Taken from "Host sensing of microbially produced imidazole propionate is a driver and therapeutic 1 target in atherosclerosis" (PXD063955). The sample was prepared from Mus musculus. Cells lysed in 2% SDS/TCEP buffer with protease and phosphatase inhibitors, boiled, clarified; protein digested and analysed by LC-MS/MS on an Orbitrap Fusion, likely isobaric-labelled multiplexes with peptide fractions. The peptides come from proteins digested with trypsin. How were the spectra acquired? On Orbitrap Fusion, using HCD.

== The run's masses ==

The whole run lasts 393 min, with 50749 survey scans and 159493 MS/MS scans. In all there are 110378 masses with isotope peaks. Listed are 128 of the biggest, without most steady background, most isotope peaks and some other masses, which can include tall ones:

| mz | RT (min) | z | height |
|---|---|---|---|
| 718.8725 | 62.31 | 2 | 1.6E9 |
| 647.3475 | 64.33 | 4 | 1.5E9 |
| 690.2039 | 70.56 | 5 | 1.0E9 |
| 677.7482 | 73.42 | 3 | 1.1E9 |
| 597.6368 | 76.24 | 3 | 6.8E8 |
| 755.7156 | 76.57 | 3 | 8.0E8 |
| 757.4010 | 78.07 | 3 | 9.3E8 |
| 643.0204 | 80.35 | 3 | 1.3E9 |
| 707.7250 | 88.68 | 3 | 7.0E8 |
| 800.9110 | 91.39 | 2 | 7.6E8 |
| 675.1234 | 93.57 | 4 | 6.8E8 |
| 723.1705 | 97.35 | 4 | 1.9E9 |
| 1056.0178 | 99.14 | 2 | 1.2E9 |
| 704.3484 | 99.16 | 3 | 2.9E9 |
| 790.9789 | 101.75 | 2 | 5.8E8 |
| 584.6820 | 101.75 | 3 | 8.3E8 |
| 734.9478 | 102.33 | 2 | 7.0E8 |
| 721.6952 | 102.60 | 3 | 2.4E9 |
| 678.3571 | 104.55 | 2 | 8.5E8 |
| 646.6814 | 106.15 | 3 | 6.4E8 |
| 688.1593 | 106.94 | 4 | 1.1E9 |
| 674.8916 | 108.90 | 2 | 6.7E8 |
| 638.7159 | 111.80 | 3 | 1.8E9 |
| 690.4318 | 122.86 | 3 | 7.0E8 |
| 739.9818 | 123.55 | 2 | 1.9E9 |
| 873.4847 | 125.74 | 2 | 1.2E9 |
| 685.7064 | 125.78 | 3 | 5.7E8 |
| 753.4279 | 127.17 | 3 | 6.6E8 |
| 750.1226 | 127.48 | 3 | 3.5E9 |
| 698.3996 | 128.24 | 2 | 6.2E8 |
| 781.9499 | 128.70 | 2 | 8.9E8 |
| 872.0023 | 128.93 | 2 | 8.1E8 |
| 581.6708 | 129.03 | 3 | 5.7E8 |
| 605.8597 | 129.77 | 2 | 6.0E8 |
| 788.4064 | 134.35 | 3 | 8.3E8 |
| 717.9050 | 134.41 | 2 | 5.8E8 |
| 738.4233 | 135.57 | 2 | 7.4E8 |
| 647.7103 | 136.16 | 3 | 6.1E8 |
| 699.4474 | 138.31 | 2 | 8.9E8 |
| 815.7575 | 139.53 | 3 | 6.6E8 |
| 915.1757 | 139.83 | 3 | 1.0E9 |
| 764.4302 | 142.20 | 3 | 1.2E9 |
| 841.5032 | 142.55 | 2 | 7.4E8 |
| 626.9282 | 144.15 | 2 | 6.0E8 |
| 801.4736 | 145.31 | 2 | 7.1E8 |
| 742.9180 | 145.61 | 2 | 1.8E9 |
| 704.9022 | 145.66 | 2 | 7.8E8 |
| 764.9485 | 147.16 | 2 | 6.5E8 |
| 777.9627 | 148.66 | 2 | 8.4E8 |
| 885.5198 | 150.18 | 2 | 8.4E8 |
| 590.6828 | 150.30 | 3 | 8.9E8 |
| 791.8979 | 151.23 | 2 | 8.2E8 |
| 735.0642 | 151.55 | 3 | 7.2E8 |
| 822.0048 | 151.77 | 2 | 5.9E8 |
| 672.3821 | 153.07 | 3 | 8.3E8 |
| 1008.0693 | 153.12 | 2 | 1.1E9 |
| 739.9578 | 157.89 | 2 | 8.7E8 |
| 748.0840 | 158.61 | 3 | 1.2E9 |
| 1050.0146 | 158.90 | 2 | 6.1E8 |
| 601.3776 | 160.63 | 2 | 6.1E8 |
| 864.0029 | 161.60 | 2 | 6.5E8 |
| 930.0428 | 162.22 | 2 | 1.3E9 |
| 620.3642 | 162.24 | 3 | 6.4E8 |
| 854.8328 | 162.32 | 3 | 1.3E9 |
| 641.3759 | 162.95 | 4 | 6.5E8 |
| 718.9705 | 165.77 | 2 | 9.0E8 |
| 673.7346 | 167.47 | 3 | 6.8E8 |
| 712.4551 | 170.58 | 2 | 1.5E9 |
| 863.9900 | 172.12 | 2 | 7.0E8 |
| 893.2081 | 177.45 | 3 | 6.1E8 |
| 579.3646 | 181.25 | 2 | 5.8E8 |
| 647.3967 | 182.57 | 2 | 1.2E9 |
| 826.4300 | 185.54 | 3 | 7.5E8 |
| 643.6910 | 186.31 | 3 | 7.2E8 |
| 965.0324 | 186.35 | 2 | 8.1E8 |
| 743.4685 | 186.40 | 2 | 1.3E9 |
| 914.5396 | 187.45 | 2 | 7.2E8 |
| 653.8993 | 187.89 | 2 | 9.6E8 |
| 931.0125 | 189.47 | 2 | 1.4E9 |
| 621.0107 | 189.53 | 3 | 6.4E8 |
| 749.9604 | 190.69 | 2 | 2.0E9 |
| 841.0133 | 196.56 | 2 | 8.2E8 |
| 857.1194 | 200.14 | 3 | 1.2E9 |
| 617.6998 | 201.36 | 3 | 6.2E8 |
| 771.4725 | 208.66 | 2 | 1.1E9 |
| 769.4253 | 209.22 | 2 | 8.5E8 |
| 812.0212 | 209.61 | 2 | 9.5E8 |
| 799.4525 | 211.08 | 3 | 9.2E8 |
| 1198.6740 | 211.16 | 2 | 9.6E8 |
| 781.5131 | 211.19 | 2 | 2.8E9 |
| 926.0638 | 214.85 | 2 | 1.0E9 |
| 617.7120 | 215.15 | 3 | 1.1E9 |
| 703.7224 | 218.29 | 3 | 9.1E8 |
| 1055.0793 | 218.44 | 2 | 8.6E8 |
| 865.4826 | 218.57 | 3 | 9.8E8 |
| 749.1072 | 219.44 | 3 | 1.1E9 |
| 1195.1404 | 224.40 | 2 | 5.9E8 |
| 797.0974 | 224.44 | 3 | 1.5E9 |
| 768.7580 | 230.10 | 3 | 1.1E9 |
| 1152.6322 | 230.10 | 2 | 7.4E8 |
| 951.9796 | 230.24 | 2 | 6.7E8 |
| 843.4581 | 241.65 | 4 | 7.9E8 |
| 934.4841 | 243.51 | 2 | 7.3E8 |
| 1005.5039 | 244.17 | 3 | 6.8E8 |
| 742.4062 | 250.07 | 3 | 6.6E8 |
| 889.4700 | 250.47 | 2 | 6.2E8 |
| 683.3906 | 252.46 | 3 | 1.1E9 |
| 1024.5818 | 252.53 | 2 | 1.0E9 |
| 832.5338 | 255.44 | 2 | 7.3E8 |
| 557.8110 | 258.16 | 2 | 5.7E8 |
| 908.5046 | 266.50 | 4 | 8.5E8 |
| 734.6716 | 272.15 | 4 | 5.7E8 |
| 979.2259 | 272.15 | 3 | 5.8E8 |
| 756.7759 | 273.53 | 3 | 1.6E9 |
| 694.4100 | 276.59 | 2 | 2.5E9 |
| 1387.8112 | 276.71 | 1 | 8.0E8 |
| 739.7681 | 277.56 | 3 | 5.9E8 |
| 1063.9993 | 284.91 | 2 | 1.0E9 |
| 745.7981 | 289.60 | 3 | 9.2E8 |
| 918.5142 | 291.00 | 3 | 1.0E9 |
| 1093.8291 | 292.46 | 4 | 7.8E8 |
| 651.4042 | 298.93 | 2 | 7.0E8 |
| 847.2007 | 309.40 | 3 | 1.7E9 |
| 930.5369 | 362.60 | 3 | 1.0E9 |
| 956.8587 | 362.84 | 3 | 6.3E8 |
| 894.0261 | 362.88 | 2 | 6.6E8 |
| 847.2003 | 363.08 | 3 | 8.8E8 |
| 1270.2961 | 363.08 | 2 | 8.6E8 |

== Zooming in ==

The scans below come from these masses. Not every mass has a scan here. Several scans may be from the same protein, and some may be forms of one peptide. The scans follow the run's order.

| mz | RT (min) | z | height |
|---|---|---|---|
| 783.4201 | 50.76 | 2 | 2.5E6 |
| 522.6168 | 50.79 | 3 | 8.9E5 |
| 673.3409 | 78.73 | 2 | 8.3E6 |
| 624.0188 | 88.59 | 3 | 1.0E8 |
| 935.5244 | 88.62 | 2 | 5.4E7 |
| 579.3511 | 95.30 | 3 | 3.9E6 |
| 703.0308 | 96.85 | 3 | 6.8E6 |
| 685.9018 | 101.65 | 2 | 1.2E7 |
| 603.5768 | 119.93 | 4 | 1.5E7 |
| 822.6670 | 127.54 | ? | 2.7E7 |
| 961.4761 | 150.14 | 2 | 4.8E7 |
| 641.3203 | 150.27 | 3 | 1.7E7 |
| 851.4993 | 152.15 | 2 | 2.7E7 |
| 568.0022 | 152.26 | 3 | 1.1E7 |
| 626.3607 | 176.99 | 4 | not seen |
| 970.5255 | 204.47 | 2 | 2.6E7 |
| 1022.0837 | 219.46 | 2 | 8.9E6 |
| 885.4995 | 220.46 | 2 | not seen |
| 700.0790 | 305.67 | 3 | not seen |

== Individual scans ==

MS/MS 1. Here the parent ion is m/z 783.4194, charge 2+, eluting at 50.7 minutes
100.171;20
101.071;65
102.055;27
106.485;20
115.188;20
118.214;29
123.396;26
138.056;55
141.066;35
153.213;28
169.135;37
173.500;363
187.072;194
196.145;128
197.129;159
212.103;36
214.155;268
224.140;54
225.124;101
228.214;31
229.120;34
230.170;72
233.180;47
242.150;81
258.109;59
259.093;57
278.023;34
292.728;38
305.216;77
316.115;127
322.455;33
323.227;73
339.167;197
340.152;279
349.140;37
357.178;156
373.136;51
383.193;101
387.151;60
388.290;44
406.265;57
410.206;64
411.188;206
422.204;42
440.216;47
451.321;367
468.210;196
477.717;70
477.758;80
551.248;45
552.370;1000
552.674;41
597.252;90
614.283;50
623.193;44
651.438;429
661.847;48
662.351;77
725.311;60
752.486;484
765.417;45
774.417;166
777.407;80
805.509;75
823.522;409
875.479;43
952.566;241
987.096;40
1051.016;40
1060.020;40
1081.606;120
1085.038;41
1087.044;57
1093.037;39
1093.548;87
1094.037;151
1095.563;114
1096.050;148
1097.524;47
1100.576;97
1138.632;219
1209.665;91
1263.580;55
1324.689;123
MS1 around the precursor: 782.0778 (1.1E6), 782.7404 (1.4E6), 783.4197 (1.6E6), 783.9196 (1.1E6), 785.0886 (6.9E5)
Annotation:
101.071,a1
102.055,Imm-E
187.072,int(DA)
214.155,a2
224.140,b2-H2O
225.124,b2-NH3
229.120,int(LD)
242.150,b2
258.109,int(AGE)
259.093,int(EE)
305.216,whole tag
316.115,int(GEE)
339.167,b3-H2O
340.152,b3-NH3
357.178,b3
373.136,int(DAGE)
387.151,int(AGEE)
410.206,b4-H2O
411.188,b4-NH3
451.321,y1
468.210,b5-NH3
552.370,y2
597.252,b6-NH3
614.283,b6
651.438,y3
725.311,b7-H2O
752.486,y4
774.417,parent-H2O 2+
805.509,y5-H2O
823.522,y5
952.566,y6
1081.606,y7
1097.524,b11-H2O
1138.632,y8
1209.665,y9
1324.689,y10
Peptide candidates:
- QLDAGEEATVTK[TMTpro], firm
Protein: Prolyl 4-hydroxylase subunit alpha-2 (P4ha2, Q60716)

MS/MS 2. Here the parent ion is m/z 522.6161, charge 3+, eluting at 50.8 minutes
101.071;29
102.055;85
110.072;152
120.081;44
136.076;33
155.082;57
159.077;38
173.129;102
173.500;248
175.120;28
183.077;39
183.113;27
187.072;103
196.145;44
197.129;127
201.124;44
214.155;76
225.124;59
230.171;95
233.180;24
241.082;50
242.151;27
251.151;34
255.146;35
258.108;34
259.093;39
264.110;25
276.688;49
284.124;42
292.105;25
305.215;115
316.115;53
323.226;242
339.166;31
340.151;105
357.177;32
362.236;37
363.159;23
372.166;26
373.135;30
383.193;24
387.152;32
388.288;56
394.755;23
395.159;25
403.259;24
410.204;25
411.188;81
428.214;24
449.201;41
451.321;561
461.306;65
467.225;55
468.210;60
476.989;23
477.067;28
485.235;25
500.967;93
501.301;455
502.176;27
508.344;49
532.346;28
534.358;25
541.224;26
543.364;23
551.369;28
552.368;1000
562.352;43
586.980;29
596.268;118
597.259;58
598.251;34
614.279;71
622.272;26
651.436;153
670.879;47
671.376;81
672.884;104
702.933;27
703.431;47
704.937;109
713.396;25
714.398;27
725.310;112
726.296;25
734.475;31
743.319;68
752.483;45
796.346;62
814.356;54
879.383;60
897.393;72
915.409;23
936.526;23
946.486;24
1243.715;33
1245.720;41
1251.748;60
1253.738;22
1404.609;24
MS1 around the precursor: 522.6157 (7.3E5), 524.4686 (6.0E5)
Same neutral mass as scan 1, at another charge and at about the same time. The peaks in common include scan 1's b2, b3, b6, y1, y2, y3 and y4.
Annotation:
101.071,a1
102.055,Imm-E
159.077,int(DA-CO)
173.129,int(TV-CO)
183.113,int(TV-H2O)
187.072,int(DA)
201.124,int(TV)
214.155,a2
225.124,b2-NH3
241.082,int(EE-H2O)
242.151,b2
258.108,int(AGE)
259.093,int(EE)
276.688,y2 2+
305.215,whole tag
316.115,int(GEE)
339.166,b3-H2O
340.151,b3-NH3
357.177,b3
373.135,int(DAGE)
387.152,int(AGEE)
403.259,y5-H2O 2+
410.204,b4-H2O
411.188,b4-NH3
428.214,b4
451.321,y1
467.225,b5-H2O
468.210,b5-NH3
485.235,b5
534.358,y2-H2O
552.368,y2
596.268,b6-H2O
614.279,b6
651.436,y3
725.310,b7-H2O
726.296,b7-NH3
734.475,y4-H2O
743.319,b7
752.483,y4
796.346,b8-H2O
814.356,b8
897.393,b9-H2O
915.409,b9
Peptide candidates:
- QLDAGEEATVTK[TMTpro], firm
Protein: Prolyl 4-hydroxylase subunit alpha-2 (P4ha2, Q60716)

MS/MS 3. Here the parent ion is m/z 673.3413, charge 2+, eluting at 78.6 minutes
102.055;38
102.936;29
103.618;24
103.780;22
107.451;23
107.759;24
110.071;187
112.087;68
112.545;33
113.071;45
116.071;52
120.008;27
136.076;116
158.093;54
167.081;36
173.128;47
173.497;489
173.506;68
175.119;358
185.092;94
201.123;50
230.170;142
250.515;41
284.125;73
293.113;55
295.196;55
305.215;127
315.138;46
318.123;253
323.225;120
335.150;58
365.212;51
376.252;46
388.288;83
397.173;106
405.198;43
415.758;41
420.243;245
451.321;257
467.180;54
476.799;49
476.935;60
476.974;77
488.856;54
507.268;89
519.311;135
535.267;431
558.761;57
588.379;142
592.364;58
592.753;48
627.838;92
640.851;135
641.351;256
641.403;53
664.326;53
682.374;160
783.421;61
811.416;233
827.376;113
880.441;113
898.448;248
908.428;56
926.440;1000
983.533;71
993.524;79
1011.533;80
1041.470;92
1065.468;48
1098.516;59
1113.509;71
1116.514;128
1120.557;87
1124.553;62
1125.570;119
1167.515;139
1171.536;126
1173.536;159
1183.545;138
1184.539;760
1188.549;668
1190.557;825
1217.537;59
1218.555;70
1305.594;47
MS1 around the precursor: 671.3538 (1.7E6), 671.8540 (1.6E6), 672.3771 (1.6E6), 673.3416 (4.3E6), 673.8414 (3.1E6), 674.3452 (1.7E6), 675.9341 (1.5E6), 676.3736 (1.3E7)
Annotation:
102.055,Imm-E
112.087,Imm-R-NH3
136.076,Imm-Y
158.093,y1-NH3
175.119,y1
305.215,whole tag
318.123,y2-NH3
335.150,y2
420.243,b1
519.311,b2
535.267,y4
682.374,b3
783.421,a4
811.416,b4
827.376,y6
880.441,b5-H2O
898.448,b5
908.428,y7-H2O
926.440,y7
983.533,a6
993.524,b6-H2O
1011.533,b6
Peptide candidates:
- [TMTpro]-DVYESLC[Carbamidomethyl]R, firm
Protein: Prolyl 4-hydroxylase subunit alpha-2 (P4ha2, Q60716)

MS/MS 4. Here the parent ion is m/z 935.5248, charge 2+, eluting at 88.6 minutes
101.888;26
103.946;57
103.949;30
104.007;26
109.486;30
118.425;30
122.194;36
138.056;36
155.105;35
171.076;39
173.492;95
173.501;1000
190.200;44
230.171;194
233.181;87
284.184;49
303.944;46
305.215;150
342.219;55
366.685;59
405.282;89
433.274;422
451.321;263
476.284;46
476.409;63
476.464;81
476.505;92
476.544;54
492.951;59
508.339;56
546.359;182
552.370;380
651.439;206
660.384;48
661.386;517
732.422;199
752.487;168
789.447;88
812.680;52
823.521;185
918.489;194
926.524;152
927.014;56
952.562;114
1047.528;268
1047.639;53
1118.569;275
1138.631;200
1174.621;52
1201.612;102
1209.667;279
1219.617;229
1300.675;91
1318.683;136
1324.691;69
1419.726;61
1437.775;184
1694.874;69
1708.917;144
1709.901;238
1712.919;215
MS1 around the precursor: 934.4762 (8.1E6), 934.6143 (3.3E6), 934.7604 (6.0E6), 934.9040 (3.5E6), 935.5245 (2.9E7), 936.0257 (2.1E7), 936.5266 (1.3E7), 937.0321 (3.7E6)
Compared with scan 2, the neutral mass is about 304.21 Da heavier. The peaks in common include scan 2's y1, y2, y3 and y4. Moved by the same mass: that scan's b2 to 546.359, b3 to 661.386, b4 to 732.422, b5 to 789.447, b6 to 918.489.
Annotation:
305.215,whole tag
405.282,a1
433.274,b1
451.321,y1
546.359,b2
552.370,y2
651.439,y3
661.386,b3
732.422,b4
752.487,y4
789.447,b5
823.521,y5
918.489,b6
926.524,parent-H2O 2+
927.014,parent-NH3 2+
952.562,y6
1047.528,b7
1118.569,b8
1138.631,y8
1201.612,b9-H2O
1209.667,y9
1219.617,b9
1300.675,b10-H2O
1318.683,b10
1324.691,y10
1419.726,b11
1437.775,y11
Peptide candidates:
- [TMTpro]-QLDAGEEATVTK[TMTpro], firm
Protein: Prolyl 4-hydroxylase subunit alpha-2 (P4ha2, Q60716)

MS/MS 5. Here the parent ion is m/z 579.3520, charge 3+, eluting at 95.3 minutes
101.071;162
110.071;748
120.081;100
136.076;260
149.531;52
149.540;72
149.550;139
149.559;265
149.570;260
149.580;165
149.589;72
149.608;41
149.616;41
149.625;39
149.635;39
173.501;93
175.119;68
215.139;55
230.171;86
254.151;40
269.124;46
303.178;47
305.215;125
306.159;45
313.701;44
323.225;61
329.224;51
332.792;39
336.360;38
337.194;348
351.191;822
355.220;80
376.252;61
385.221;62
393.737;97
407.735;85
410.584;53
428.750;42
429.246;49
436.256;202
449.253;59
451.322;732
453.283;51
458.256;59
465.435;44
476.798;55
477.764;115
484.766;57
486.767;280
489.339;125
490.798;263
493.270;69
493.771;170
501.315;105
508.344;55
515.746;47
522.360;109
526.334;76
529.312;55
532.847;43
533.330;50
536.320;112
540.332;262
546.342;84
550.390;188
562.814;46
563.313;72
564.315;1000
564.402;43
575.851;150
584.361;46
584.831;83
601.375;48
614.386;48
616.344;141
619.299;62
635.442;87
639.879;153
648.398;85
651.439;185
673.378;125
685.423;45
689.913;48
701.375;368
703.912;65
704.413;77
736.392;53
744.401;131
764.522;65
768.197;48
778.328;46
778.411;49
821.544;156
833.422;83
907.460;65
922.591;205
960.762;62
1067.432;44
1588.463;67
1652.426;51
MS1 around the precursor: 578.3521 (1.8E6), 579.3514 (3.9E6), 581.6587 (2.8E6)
Annotation:
101.071,Imm-Q
110.071,Imm-H
215.139,int(IT)
305.215,whole tag
351.191,b3 2+
407.735,b4 2+
436.256,b1
449.253,b5-H2O 2+
451.322,y1
453.283,y6-NH3 2+
458.256,b5 2+
477.764,b6-H2O 2+
486.767,b6 2+
536.320,a2
550.390,y2
564.315,b2
584.831,b8-H2O 2+
651.439,y3
673.378,a3
701.375,b3
764.522,y4
821.544,y5
922.591,y6
Peptide candidates:
- [TMTpro]-MQHITGLTVK[TMTpro], firm
Protein: Prolyl 4-hydroxylase subunit alpha-2 (P4ha2, Q60716)

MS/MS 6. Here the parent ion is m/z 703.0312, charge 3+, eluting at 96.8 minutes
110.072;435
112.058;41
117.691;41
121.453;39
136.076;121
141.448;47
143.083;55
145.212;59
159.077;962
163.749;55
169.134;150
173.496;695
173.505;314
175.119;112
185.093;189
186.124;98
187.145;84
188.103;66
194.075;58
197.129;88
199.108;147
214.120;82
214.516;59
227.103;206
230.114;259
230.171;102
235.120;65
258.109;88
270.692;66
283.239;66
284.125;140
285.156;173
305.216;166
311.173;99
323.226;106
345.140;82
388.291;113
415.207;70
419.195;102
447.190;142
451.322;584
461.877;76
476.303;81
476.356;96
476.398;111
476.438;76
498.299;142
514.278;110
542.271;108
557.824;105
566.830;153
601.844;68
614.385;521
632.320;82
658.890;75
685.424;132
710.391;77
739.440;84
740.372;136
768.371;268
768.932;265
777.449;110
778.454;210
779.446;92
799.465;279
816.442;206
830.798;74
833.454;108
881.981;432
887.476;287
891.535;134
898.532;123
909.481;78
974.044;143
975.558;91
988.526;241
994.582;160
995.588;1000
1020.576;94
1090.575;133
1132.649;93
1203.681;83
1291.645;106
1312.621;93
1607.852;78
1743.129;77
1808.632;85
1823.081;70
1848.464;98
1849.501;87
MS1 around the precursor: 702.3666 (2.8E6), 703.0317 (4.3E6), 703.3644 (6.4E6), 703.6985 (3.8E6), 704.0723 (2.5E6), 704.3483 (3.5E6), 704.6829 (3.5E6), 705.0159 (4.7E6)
Annotation:
110.072,Imm-H
136.076,Imm-Y
143.083,int(AA)
159.077,b2
169.134,int(PV-CO)
186.124,int(VN-CO)
197.129,int(PV)
199.108,int(PE-CO)
214.120,int(VN)
227.103,int(PE)
230.114,b3
235.120,int(HP)
258.109,int(AAD)
284.125,int(ADP)
285.156,int(VNA)
305.216,whole tag
311.173,int(PVN)
345.140,b4
447.190,int(PEGY)
451.322,y1
498.299,y6 2+
566.830,y7 2+
614.385,y2
658.890,y9 2+
685.424,y3
768.932,y11 2+
799.465,y4
833.454,y12 2+
881.981,y13 2+
898.532,y5
995.588,y6
1132.649,y7
1203.681,y8
Peptide candidates:
- SAADPEGYLAHPVNAYK[TMTpro], firm
Protein: Prolyl 4-hydroxylase subunit alpha-2 (P4ha2, Q60716)

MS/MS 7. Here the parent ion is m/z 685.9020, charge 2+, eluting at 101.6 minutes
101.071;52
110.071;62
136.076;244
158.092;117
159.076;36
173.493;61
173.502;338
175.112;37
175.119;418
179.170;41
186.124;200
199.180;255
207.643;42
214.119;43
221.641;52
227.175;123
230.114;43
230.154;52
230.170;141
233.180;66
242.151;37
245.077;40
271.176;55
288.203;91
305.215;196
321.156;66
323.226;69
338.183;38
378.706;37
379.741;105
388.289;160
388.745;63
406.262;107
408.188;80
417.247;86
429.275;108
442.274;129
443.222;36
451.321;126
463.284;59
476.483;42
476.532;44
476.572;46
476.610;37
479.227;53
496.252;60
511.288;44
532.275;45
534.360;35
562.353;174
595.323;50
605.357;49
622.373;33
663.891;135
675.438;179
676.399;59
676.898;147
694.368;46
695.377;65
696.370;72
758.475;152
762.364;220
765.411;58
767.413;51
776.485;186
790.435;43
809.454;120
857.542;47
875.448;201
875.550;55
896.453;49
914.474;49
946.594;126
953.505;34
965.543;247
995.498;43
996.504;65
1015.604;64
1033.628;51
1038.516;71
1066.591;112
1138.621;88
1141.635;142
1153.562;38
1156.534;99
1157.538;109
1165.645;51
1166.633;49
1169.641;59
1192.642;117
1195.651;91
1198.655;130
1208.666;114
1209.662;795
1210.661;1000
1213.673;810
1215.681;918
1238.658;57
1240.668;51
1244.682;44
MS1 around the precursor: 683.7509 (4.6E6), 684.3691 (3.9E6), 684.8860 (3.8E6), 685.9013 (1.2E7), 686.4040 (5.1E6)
Annotation:
136.076,Imm-Y
158.092,y1-NH3
175.119,y1
305.215,whole tag
321.156,y2-NH3
338.183,y2
406.262,b1
408.188,y3-NH3
463.284,b2
479.227,y4-NH3
496.252,y4
534.360,a3
562.353,b3
595.323,y5
675.438,b4
676.898,parent-H2O 2+
696.370,y6
758.475,b5-H2O
776.485,b5
809.454,y7
857.542,b6-H2O
875.550,b6
946.594,b7
965.543,y9
1015.604,b8-H2O
1033.628,b8
Peptide candidates:
- [TMTpro]-TGVLTVASYR, firm
Protein: Prolyl 4-hydroxylase subunit alpha-2 (P4ha2, Q60716)

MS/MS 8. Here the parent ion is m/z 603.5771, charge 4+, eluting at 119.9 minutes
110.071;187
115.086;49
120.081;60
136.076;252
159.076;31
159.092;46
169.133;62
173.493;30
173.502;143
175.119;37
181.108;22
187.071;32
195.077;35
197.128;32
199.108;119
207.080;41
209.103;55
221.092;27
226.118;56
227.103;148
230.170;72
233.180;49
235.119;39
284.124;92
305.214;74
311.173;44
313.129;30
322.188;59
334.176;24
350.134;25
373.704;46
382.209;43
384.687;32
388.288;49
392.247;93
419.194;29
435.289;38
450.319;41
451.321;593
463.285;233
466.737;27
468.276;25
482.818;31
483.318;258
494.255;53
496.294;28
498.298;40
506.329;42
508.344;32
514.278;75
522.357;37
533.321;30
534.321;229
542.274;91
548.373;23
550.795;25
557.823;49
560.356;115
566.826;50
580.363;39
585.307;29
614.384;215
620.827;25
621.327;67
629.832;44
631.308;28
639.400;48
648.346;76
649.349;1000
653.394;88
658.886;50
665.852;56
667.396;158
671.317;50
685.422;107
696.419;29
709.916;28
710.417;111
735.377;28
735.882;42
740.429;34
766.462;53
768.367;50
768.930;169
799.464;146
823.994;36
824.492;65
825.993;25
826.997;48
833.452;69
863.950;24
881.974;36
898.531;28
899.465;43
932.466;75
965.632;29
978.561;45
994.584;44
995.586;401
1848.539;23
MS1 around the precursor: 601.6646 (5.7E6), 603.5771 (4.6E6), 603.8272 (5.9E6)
Compared with scan 6, this peptide measures about 304.21 Da heavier. The peaks in common include scan 6's y5, y6, y6 2+, y7 2+, y9 2+, y11 2+, y12 2+ and y13 2+. Shifted by that mass: scan 6's b2 to 463.285, b3 to 534.321, b4 to 649.349.
Annotation:
110.071,Imm-H
136.076,Imm-Y
159.076,int(AD-CO)
169.133,int(PV-CO)
181.108,int(AH-CO)
187.071,int(AD)
197.128,int(PV)
199.108,int(PE-CO)
209.103,int(AH)
221.092,int(GY)
227.103,int(PE)
235.119,int(HP)
284.124,int(ADP)
305.214,whole tag
311.173,int(PVN)
322.188,int(LAH)
334.176,int(GYL)
350.134,int(EGY)
382.209,int(PVNA)
392.247,b1
435.289,a2
451.321,y1
463.285,b2
498.298,y6 2+
506.329,a3
534.321,b3
566.826,y7 2+
614.384,y2
631.308,int(PEGYLA)
649.349,b4
658.886,y9 2+
685.422,y3
768.930,y11 2+
799.464,y4
833.452,y12 2+
881.974,y13 2+
898.531,y5
899.465,b15 2+
932.466,b7
978.561,y6-NH3
995.586,y6
Peptide candidates:
- [TMTpro]-SAADPEGYLAHPVNAYK[TMTpro], firm
Protein: Prolyl 4-hydroxylase subunit alpha-2 (P4ha2, Q60716)

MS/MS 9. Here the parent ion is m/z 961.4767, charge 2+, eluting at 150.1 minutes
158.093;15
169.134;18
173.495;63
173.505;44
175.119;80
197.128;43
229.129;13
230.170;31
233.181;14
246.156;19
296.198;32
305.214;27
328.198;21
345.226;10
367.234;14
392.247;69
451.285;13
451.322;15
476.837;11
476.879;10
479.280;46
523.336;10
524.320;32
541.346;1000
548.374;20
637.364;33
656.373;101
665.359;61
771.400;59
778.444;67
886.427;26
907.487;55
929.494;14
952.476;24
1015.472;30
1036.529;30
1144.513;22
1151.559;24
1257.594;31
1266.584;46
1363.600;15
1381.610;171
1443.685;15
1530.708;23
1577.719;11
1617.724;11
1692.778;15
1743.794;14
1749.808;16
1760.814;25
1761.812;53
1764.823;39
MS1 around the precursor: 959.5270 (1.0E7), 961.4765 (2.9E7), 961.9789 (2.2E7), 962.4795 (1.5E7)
Annotation:
158.093,y1-NH3
169.134,int(PV-CO)
175.119,y1
197.128,int(PV)
229.129,y2-NH3
246.156,y2
296.198,int(PVV)
305.214,whole tag
328.198,y3-NH3
345.226,y3
367.234,int(PVVA)
392.247,b1
451.285,a2
479.280,b2
524.320,y5-NH3
541.346,y5
637.364,a3
656.373,y6
665.359,b3
771.400,y7
778.444,b4
886.427,y8
907.487,b5
952.476,parent-H2O 2+
1015.472,y9
1036.529,b6
1144.513,y10
1151.559,b7
1257.594,y11
1266.584,b8
1363.600,b9-H2O
1381.610,b9
1443.685,y12
1530.708,y13
1577.719,b11
Peptide candidates:
- [TMTpro]-SSWLEEDDDPVVAR, firm
Protein: Prolyl 4-hydroxylase subunit alpha-2 (P4ha2, Q60716)

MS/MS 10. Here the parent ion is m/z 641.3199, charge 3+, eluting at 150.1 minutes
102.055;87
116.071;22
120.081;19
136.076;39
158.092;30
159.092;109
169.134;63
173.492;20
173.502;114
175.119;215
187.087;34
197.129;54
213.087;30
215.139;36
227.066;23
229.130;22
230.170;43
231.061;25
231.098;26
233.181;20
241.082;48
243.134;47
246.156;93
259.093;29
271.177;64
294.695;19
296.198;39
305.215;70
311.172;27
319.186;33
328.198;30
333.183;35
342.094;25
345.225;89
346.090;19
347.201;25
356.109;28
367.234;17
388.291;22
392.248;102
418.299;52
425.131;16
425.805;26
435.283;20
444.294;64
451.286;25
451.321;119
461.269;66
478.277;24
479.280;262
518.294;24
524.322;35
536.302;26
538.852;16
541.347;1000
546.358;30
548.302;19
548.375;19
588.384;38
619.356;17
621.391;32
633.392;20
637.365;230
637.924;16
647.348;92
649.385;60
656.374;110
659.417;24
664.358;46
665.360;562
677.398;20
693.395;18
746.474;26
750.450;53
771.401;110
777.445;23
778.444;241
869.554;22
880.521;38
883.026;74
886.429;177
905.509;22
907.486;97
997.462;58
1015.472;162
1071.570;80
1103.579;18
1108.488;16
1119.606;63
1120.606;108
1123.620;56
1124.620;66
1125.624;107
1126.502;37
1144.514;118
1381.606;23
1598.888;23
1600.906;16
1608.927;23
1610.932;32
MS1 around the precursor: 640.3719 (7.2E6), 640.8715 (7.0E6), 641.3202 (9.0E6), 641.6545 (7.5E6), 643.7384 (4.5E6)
The same neutral mass as scan 9, in a different charge state and at about the same time. The peaks in common include scan 9's y2, y3, y5, y6, y7, y8, y9 and y10.
Annotation:
102.055,Imm-E
158.092,y1-NH3
159.092,Imm-W
169.134,int(PV-CO)
175.119,y1
197.129,int(PV)
213.087,int(DP)
215.139,int(LE-CO)
229.130,y2-NH3
231.061,int(DD)
231.098,int(EE-CO)
241.082,int(EE-H2O)
243.134,int(LE)
246.156,y2
259.093,int(EE)
271.177,y5 2+
296.198,int(PVV)
305.215,whole tag
328.198,y3-NH3
345.225,y3
346.090,int(DDD)
367.234,int(PVVA)
392.248,b1
444.294,y4
451.286,a2
461.269,b2-H2O
479.280,b2
524.322,y5-NH3
541.347,y5
637.365,a3
647.348,b3-H2O
656.374,y6
665.360,b3
750.450,a4
771.401,y7
778.444,b4
886.429,y8
907.486,b5
997.462,y9-H2O
1015.472,y9
1126.502,y10-H2O
1144.514,y10
1381.606,b9
Peptide candidates:
- [TMTpro]-SSWLEEDDDPVVAR, firm
Protein: Prolyl 4-hydroxylase subunit alpha-2 (P4ha2, Q60716)

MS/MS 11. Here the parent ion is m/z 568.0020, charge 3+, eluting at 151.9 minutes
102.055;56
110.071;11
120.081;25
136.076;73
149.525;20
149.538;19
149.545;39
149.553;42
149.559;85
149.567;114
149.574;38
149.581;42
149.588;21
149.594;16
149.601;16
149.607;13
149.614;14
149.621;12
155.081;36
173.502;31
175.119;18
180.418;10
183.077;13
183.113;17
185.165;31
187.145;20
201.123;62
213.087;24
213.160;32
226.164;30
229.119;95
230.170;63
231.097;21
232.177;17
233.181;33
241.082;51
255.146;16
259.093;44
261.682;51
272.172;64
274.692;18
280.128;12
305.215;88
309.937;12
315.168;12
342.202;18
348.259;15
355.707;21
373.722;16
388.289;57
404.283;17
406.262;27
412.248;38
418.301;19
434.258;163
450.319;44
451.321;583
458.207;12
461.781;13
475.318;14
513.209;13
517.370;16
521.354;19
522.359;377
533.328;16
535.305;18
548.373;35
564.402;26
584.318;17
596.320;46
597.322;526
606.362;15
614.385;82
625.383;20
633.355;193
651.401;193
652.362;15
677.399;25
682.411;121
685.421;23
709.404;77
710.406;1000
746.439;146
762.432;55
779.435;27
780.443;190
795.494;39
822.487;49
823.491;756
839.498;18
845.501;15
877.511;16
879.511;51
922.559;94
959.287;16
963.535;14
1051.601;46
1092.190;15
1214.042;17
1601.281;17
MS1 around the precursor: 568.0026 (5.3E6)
Annotation:
102.055,Imm-E
136.076,Imm-Y
185.165,int(LV-CO)
201.123,int(VE-CO)
213.160,int(LV)
226.164,y1 2+
229.119,int(VE)
231.097,int(EE-CO)
241.082,int(EE-H2O)
259.093,int(EE)
261.682,y2 2+
305.215,whole tag
342.202,int(LVE)
406.262,a1
434.258,b1
451.321,y1
522.359,y2
597.322,b2
651.401,y3
682.411,a3
710.406,b3
762.432,y4-H2O
780.443,y4
795.494,a4
823.491,b4
879.511,y5
922.559,b5
1051.601,b6
Peptide candidates:
- [TMTpro]-EYILVEEAK[TMTpro], firm
Protein: Prolyl 4-hydroxylase subunit alpha-2 (P4ha2, Q60716)

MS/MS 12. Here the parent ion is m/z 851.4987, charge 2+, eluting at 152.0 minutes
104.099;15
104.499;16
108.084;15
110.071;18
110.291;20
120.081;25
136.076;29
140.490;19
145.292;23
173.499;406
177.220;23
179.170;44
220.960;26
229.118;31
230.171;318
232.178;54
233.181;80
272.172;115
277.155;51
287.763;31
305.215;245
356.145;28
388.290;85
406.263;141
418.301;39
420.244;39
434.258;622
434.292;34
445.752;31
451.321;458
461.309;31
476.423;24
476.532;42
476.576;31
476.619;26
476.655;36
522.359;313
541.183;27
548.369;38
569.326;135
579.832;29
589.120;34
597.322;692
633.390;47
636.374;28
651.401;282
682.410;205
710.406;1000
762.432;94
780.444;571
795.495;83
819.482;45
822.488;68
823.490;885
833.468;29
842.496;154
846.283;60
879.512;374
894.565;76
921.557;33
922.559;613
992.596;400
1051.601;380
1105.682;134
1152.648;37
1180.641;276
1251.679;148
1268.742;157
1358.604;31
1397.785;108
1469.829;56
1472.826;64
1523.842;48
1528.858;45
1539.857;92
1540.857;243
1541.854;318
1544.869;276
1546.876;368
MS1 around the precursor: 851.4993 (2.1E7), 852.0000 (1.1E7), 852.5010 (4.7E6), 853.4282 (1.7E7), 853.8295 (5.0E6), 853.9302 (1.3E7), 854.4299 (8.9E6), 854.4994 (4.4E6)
Same neutral mass as scan 11, at another charge and at about the same time. Recurring here: that scan's b4, b5, b6, y1, y2, y3, y4 and y5.
Annotation:
136.076,Imm-Y
229.118,int(VE)
277.155,int(YI)
305.215,whole tag
406.263,a1
434.258,b1
434.292,y1-NH3
451.321,y1
522.359,y2
569.326,a2
597.322,b2
633.390,y3-H2O
651.401,y3
682.410,a3
710.406,b3
762.432,y4-H2O
780.444,y4
795.495,a4
823.490,b4
842.496,parent-H2O 2+
879.512,y5
894.565,a5
922.559,b5
992.596,y6
1051.601,b6
1105.682,y7
1152.648,a7
1180.641,b7
1251.679,b8
1268.742,y8
Peptide candidates:
- [TMTpro]-EYILVEEAK[TMTpro], firm
Protein: Prolyl 4-hydroxylase subunit alpha-2 (P4ha2, Q60716)

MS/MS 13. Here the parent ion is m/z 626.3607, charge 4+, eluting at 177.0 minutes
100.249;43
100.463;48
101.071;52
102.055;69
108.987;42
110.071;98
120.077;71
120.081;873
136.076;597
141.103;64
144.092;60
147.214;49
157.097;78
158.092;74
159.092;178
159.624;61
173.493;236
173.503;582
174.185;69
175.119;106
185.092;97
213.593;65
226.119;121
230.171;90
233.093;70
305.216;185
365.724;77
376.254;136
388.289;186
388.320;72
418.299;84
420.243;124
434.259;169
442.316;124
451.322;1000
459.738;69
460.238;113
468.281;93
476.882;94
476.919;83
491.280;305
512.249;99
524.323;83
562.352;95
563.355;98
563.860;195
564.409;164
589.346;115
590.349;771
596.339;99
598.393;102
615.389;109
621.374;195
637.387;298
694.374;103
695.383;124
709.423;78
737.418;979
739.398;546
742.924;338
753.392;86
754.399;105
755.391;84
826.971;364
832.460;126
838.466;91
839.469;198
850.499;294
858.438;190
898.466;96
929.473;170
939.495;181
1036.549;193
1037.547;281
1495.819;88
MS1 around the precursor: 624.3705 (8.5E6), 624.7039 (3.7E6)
Annotation:
102.055,Imm-E
120.081,Imm-F
159.092,Imm-W
226.119,int(PAG)
305.216,whole tag
420.243,b1
442.316,y2 2+
451.322,y1
491.280,b2
562.352,a3
563.860,y4 2+
589.346,y10 3+
590.349,b3
621.374,y5 2+
709.423,a4
737.418,b4
742.924,y7 2+
826.971,y9 2+
850.499,b5
Peptide candidates:
- [TMTpro]-DAVFIPAGWDNEK[TMTpro]K[TMTpro], firm
Protein: Cytoplasmic dynein 1 light intermediate chain 2 (Dync1li2, Q6PDL0)
Likely also present: [TMTpro]-AFTDVPSVQIYSSR, charge 3, m/z 625.34; its peaks: y1 175.119, y4 512.249, b4 739.398, y6 753.392, b5 838.466, y8 939.495, y9 1036.549

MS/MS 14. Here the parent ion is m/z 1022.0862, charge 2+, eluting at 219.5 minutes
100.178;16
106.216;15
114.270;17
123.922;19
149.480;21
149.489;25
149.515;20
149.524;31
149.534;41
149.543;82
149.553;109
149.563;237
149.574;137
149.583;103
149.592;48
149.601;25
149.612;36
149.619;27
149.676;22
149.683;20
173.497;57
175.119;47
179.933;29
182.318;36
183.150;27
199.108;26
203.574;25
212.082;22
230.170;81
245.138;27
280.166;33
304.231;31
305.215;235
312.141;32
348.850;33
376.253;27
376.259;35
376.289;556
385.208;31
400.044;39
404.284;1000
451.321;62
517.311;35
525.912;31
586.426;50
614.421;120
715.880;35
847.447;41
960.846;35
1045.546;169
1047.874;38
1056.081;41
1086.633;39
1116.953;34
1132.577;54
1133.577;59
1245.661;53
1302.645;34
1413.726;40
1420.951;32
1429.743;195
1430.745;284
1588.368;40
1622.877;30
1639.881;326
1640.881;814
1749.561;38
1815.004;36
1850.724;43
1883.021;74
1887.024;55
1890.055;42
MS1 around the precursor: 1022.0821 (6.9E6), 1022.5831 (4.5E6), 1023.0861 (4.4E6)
Annotation:
175.119,y1
199.108,int(PT)
305.215,whole tag
376.289,a1
385.208,int(PSLS)
404.284,b1
517.311,y5
586.426,a3
614.421,b3
847.447,y8
1045.546,y10
1132.577,y11
1133.577,y11 isotope
1245.661,y12
1429.743,y14
1430.745,y14 isotope
1639.881,y16
Peptide candidates:
- [TMTpro]-VPLPSLSPTMQAGTIAR, firm
Protein: Dihydrolipoyllysine-residue acetyltransferase component of pyruvate dehydrogenase complex, mitochondrial (Dlat, Q8BMF4)

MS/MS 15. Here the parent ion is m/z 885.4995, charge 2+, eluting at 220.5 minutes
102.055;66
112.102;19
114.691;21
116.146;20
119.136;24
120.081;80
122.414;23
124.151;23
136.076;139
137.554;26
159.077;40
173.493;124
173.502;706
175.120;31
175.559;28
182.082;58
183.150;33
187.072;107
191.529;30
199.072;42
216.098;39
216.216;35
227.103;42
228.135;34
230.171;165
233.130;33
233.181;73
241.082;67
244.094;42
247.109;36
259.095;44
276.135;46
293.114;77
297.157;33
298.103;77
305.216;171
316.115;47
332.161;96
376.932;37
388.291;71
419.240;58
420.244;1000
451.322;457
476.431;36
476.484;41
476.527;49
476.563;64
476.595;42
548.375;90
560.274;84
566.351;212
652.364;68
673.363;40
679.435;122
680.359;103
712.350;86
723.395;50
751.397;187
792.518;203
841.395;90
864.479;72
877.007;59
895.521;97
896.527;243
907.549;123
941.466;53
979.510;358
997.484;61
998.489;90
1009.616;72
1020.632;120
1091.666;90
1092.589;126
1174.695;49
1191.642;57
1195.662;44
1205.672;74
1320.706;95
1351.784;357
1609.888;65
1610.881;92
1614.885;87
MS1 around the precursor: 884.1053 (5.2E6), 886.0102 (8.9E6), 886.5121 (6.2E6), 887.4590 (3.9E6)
Annotation: no ion series assigned
Peptide candidates: no confident match
Several fragments fit a peptide of similar m/z: [TMTpro]-DPYALDLIDK[TMTpro], charge 2, m/z 886.01; its peaks: y1 451.322, y2 566.351, y3 679.435, b3 680.359, b4 751.397, y4 792.518, b5 864.479, b6 979.510, y6 1020.632, y7 1091.666, b7 1092.589, b8 1205.672, b9 1320.706, y9 1351.784

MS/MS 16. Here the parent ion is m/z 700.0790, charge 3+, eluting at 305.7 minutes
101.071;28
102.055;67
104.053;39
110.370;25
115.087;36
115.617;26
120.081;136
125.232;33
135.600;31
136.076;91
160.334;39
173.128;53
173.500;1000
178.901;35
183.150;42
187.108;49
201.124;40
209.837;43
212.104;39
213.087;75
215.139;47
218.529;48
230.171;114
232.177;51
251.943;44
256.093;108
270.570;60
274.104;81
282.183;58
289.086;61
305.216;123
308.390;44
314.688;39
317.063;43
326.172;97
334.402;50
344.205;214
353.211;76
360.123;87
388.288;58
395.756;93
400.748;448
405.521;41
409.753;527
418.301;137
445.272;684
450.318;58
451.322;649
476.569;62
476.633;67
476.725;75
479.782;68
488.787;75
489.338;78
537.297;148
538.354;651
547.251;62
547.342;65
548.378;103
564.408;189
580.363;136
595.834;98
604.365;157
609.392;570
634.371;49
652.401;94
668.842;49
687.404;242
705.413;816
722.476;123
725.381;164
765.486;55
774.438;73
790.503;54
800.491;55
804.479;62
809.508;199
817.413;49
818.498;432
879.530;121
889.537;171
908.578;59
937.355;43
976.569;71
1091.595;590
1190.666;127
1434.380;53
Annotation:
102.055,Imm-E
256.093,int(ASD-H2O)
274.104,int(ASD)
305.216,whole tag
451.322,y1
538.354,y2
604.365,b3
609.392,y3
687.404,b4-H2O
705.413,b4
722.476,y4
790.503,a5
800.491,b5-H2O
809.508,y5
818.498,b5
889.537,b6
908.578,y6
976.569,b7
1091.595,b8
1190.666,b9
Peptide candidates:
- [TMTpro]-GLETIASDVVSLASK[TMTpro], firm
Protein: Dihydrolipoyllysine-residue acetyltransferase component of pyruvate dehydrogenase complex, mitochondrial (Dlat, Q8BMF4)

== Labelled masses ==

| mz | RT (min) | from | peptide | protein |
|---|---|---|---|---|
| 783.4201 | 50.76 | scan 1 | QLDAGEEATVTK[TMTpro] | P4ha2 |
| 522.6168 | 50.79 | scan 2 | QLDAGEEATVTK[TMTpro] | P4ha2 |
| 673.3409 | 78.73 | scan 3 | [TMTpro]-DVYESLC[Carbamidomethyl]R | P4ha2 |
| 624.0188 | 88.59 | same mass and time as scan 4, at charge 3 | [TMTpro]-QLDAGEEATVTK[TMTpro] | P4ha2 |
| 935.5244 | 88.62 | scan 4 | [TMTpro]-QLDAGEEATVTK[TMTpro] | P4ha2 |
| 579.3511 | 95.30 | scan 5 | [TMTpro]-MQHITGLTVK[TMTpro] | P4ha2 |
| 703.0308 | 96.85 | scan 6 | SAADPEGYLAHPVNAYK[TMTpro] | P4ha2 |
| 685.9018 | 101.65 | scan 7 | [TMTpro]-TGVLTVASYR | P4ha2 |
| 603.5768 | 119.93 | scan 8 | [TMTpro]-SAADPEGYLAHPVNAYK[TMTpro] | P4ha2 |
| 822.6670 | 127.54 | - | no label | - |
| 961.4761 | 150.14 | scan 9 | [TMTpro]-SSWLEEDDDPVVAR | P4ha2 |
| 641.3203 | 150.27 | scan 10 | [TMTpro]-SSWLEEDDDPVVAR | P4ha2 |
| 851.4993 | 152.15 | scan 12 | [TMTpro]-EYILVEEAK[TMTpro] | P4ha2 |
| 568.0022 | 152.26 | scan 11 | [TMTpro]-EYILVEEAK[TMTpro] | P4ha2 |
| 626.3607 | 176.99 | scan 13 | [TMTpro]-DAVFIPAGWDNEK[TMTpro]K[TMTpro] | Dync1li2 |
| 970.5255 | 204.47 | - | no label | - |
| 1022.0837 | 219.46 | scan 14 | [TMTpro]-VPLPSLSPTMQAGTIAR | Dlat |
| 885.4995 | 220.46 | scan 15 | no label | - |
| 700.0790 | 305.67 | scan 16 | [TMTpro]-GLETIASDVVSLASK[TMTpro] | Dlat |

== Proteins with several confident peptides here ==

- Scans 1, 2, 3, 4, 5, 6, 7, 8, 9, 10, 11 and 12: 7 peptides of Prolyl 4-hydroxylase subunit alpha-2 (P4ha2, Q60716). These scans cover residues 48-56, 74-90, 197-208, 290-297, 373-382, 386-399 and 404-413 of its 537 residues.
- Scans 14 and 16: 2 peptides of Dihydrolipoyllysine-residue acetyltransferase component of pyruvate dehydrogenase complex, mitochondrial (Dlat, Q8BMF4). These scans cover residues 93-109 and 528-542 of its 642 residues.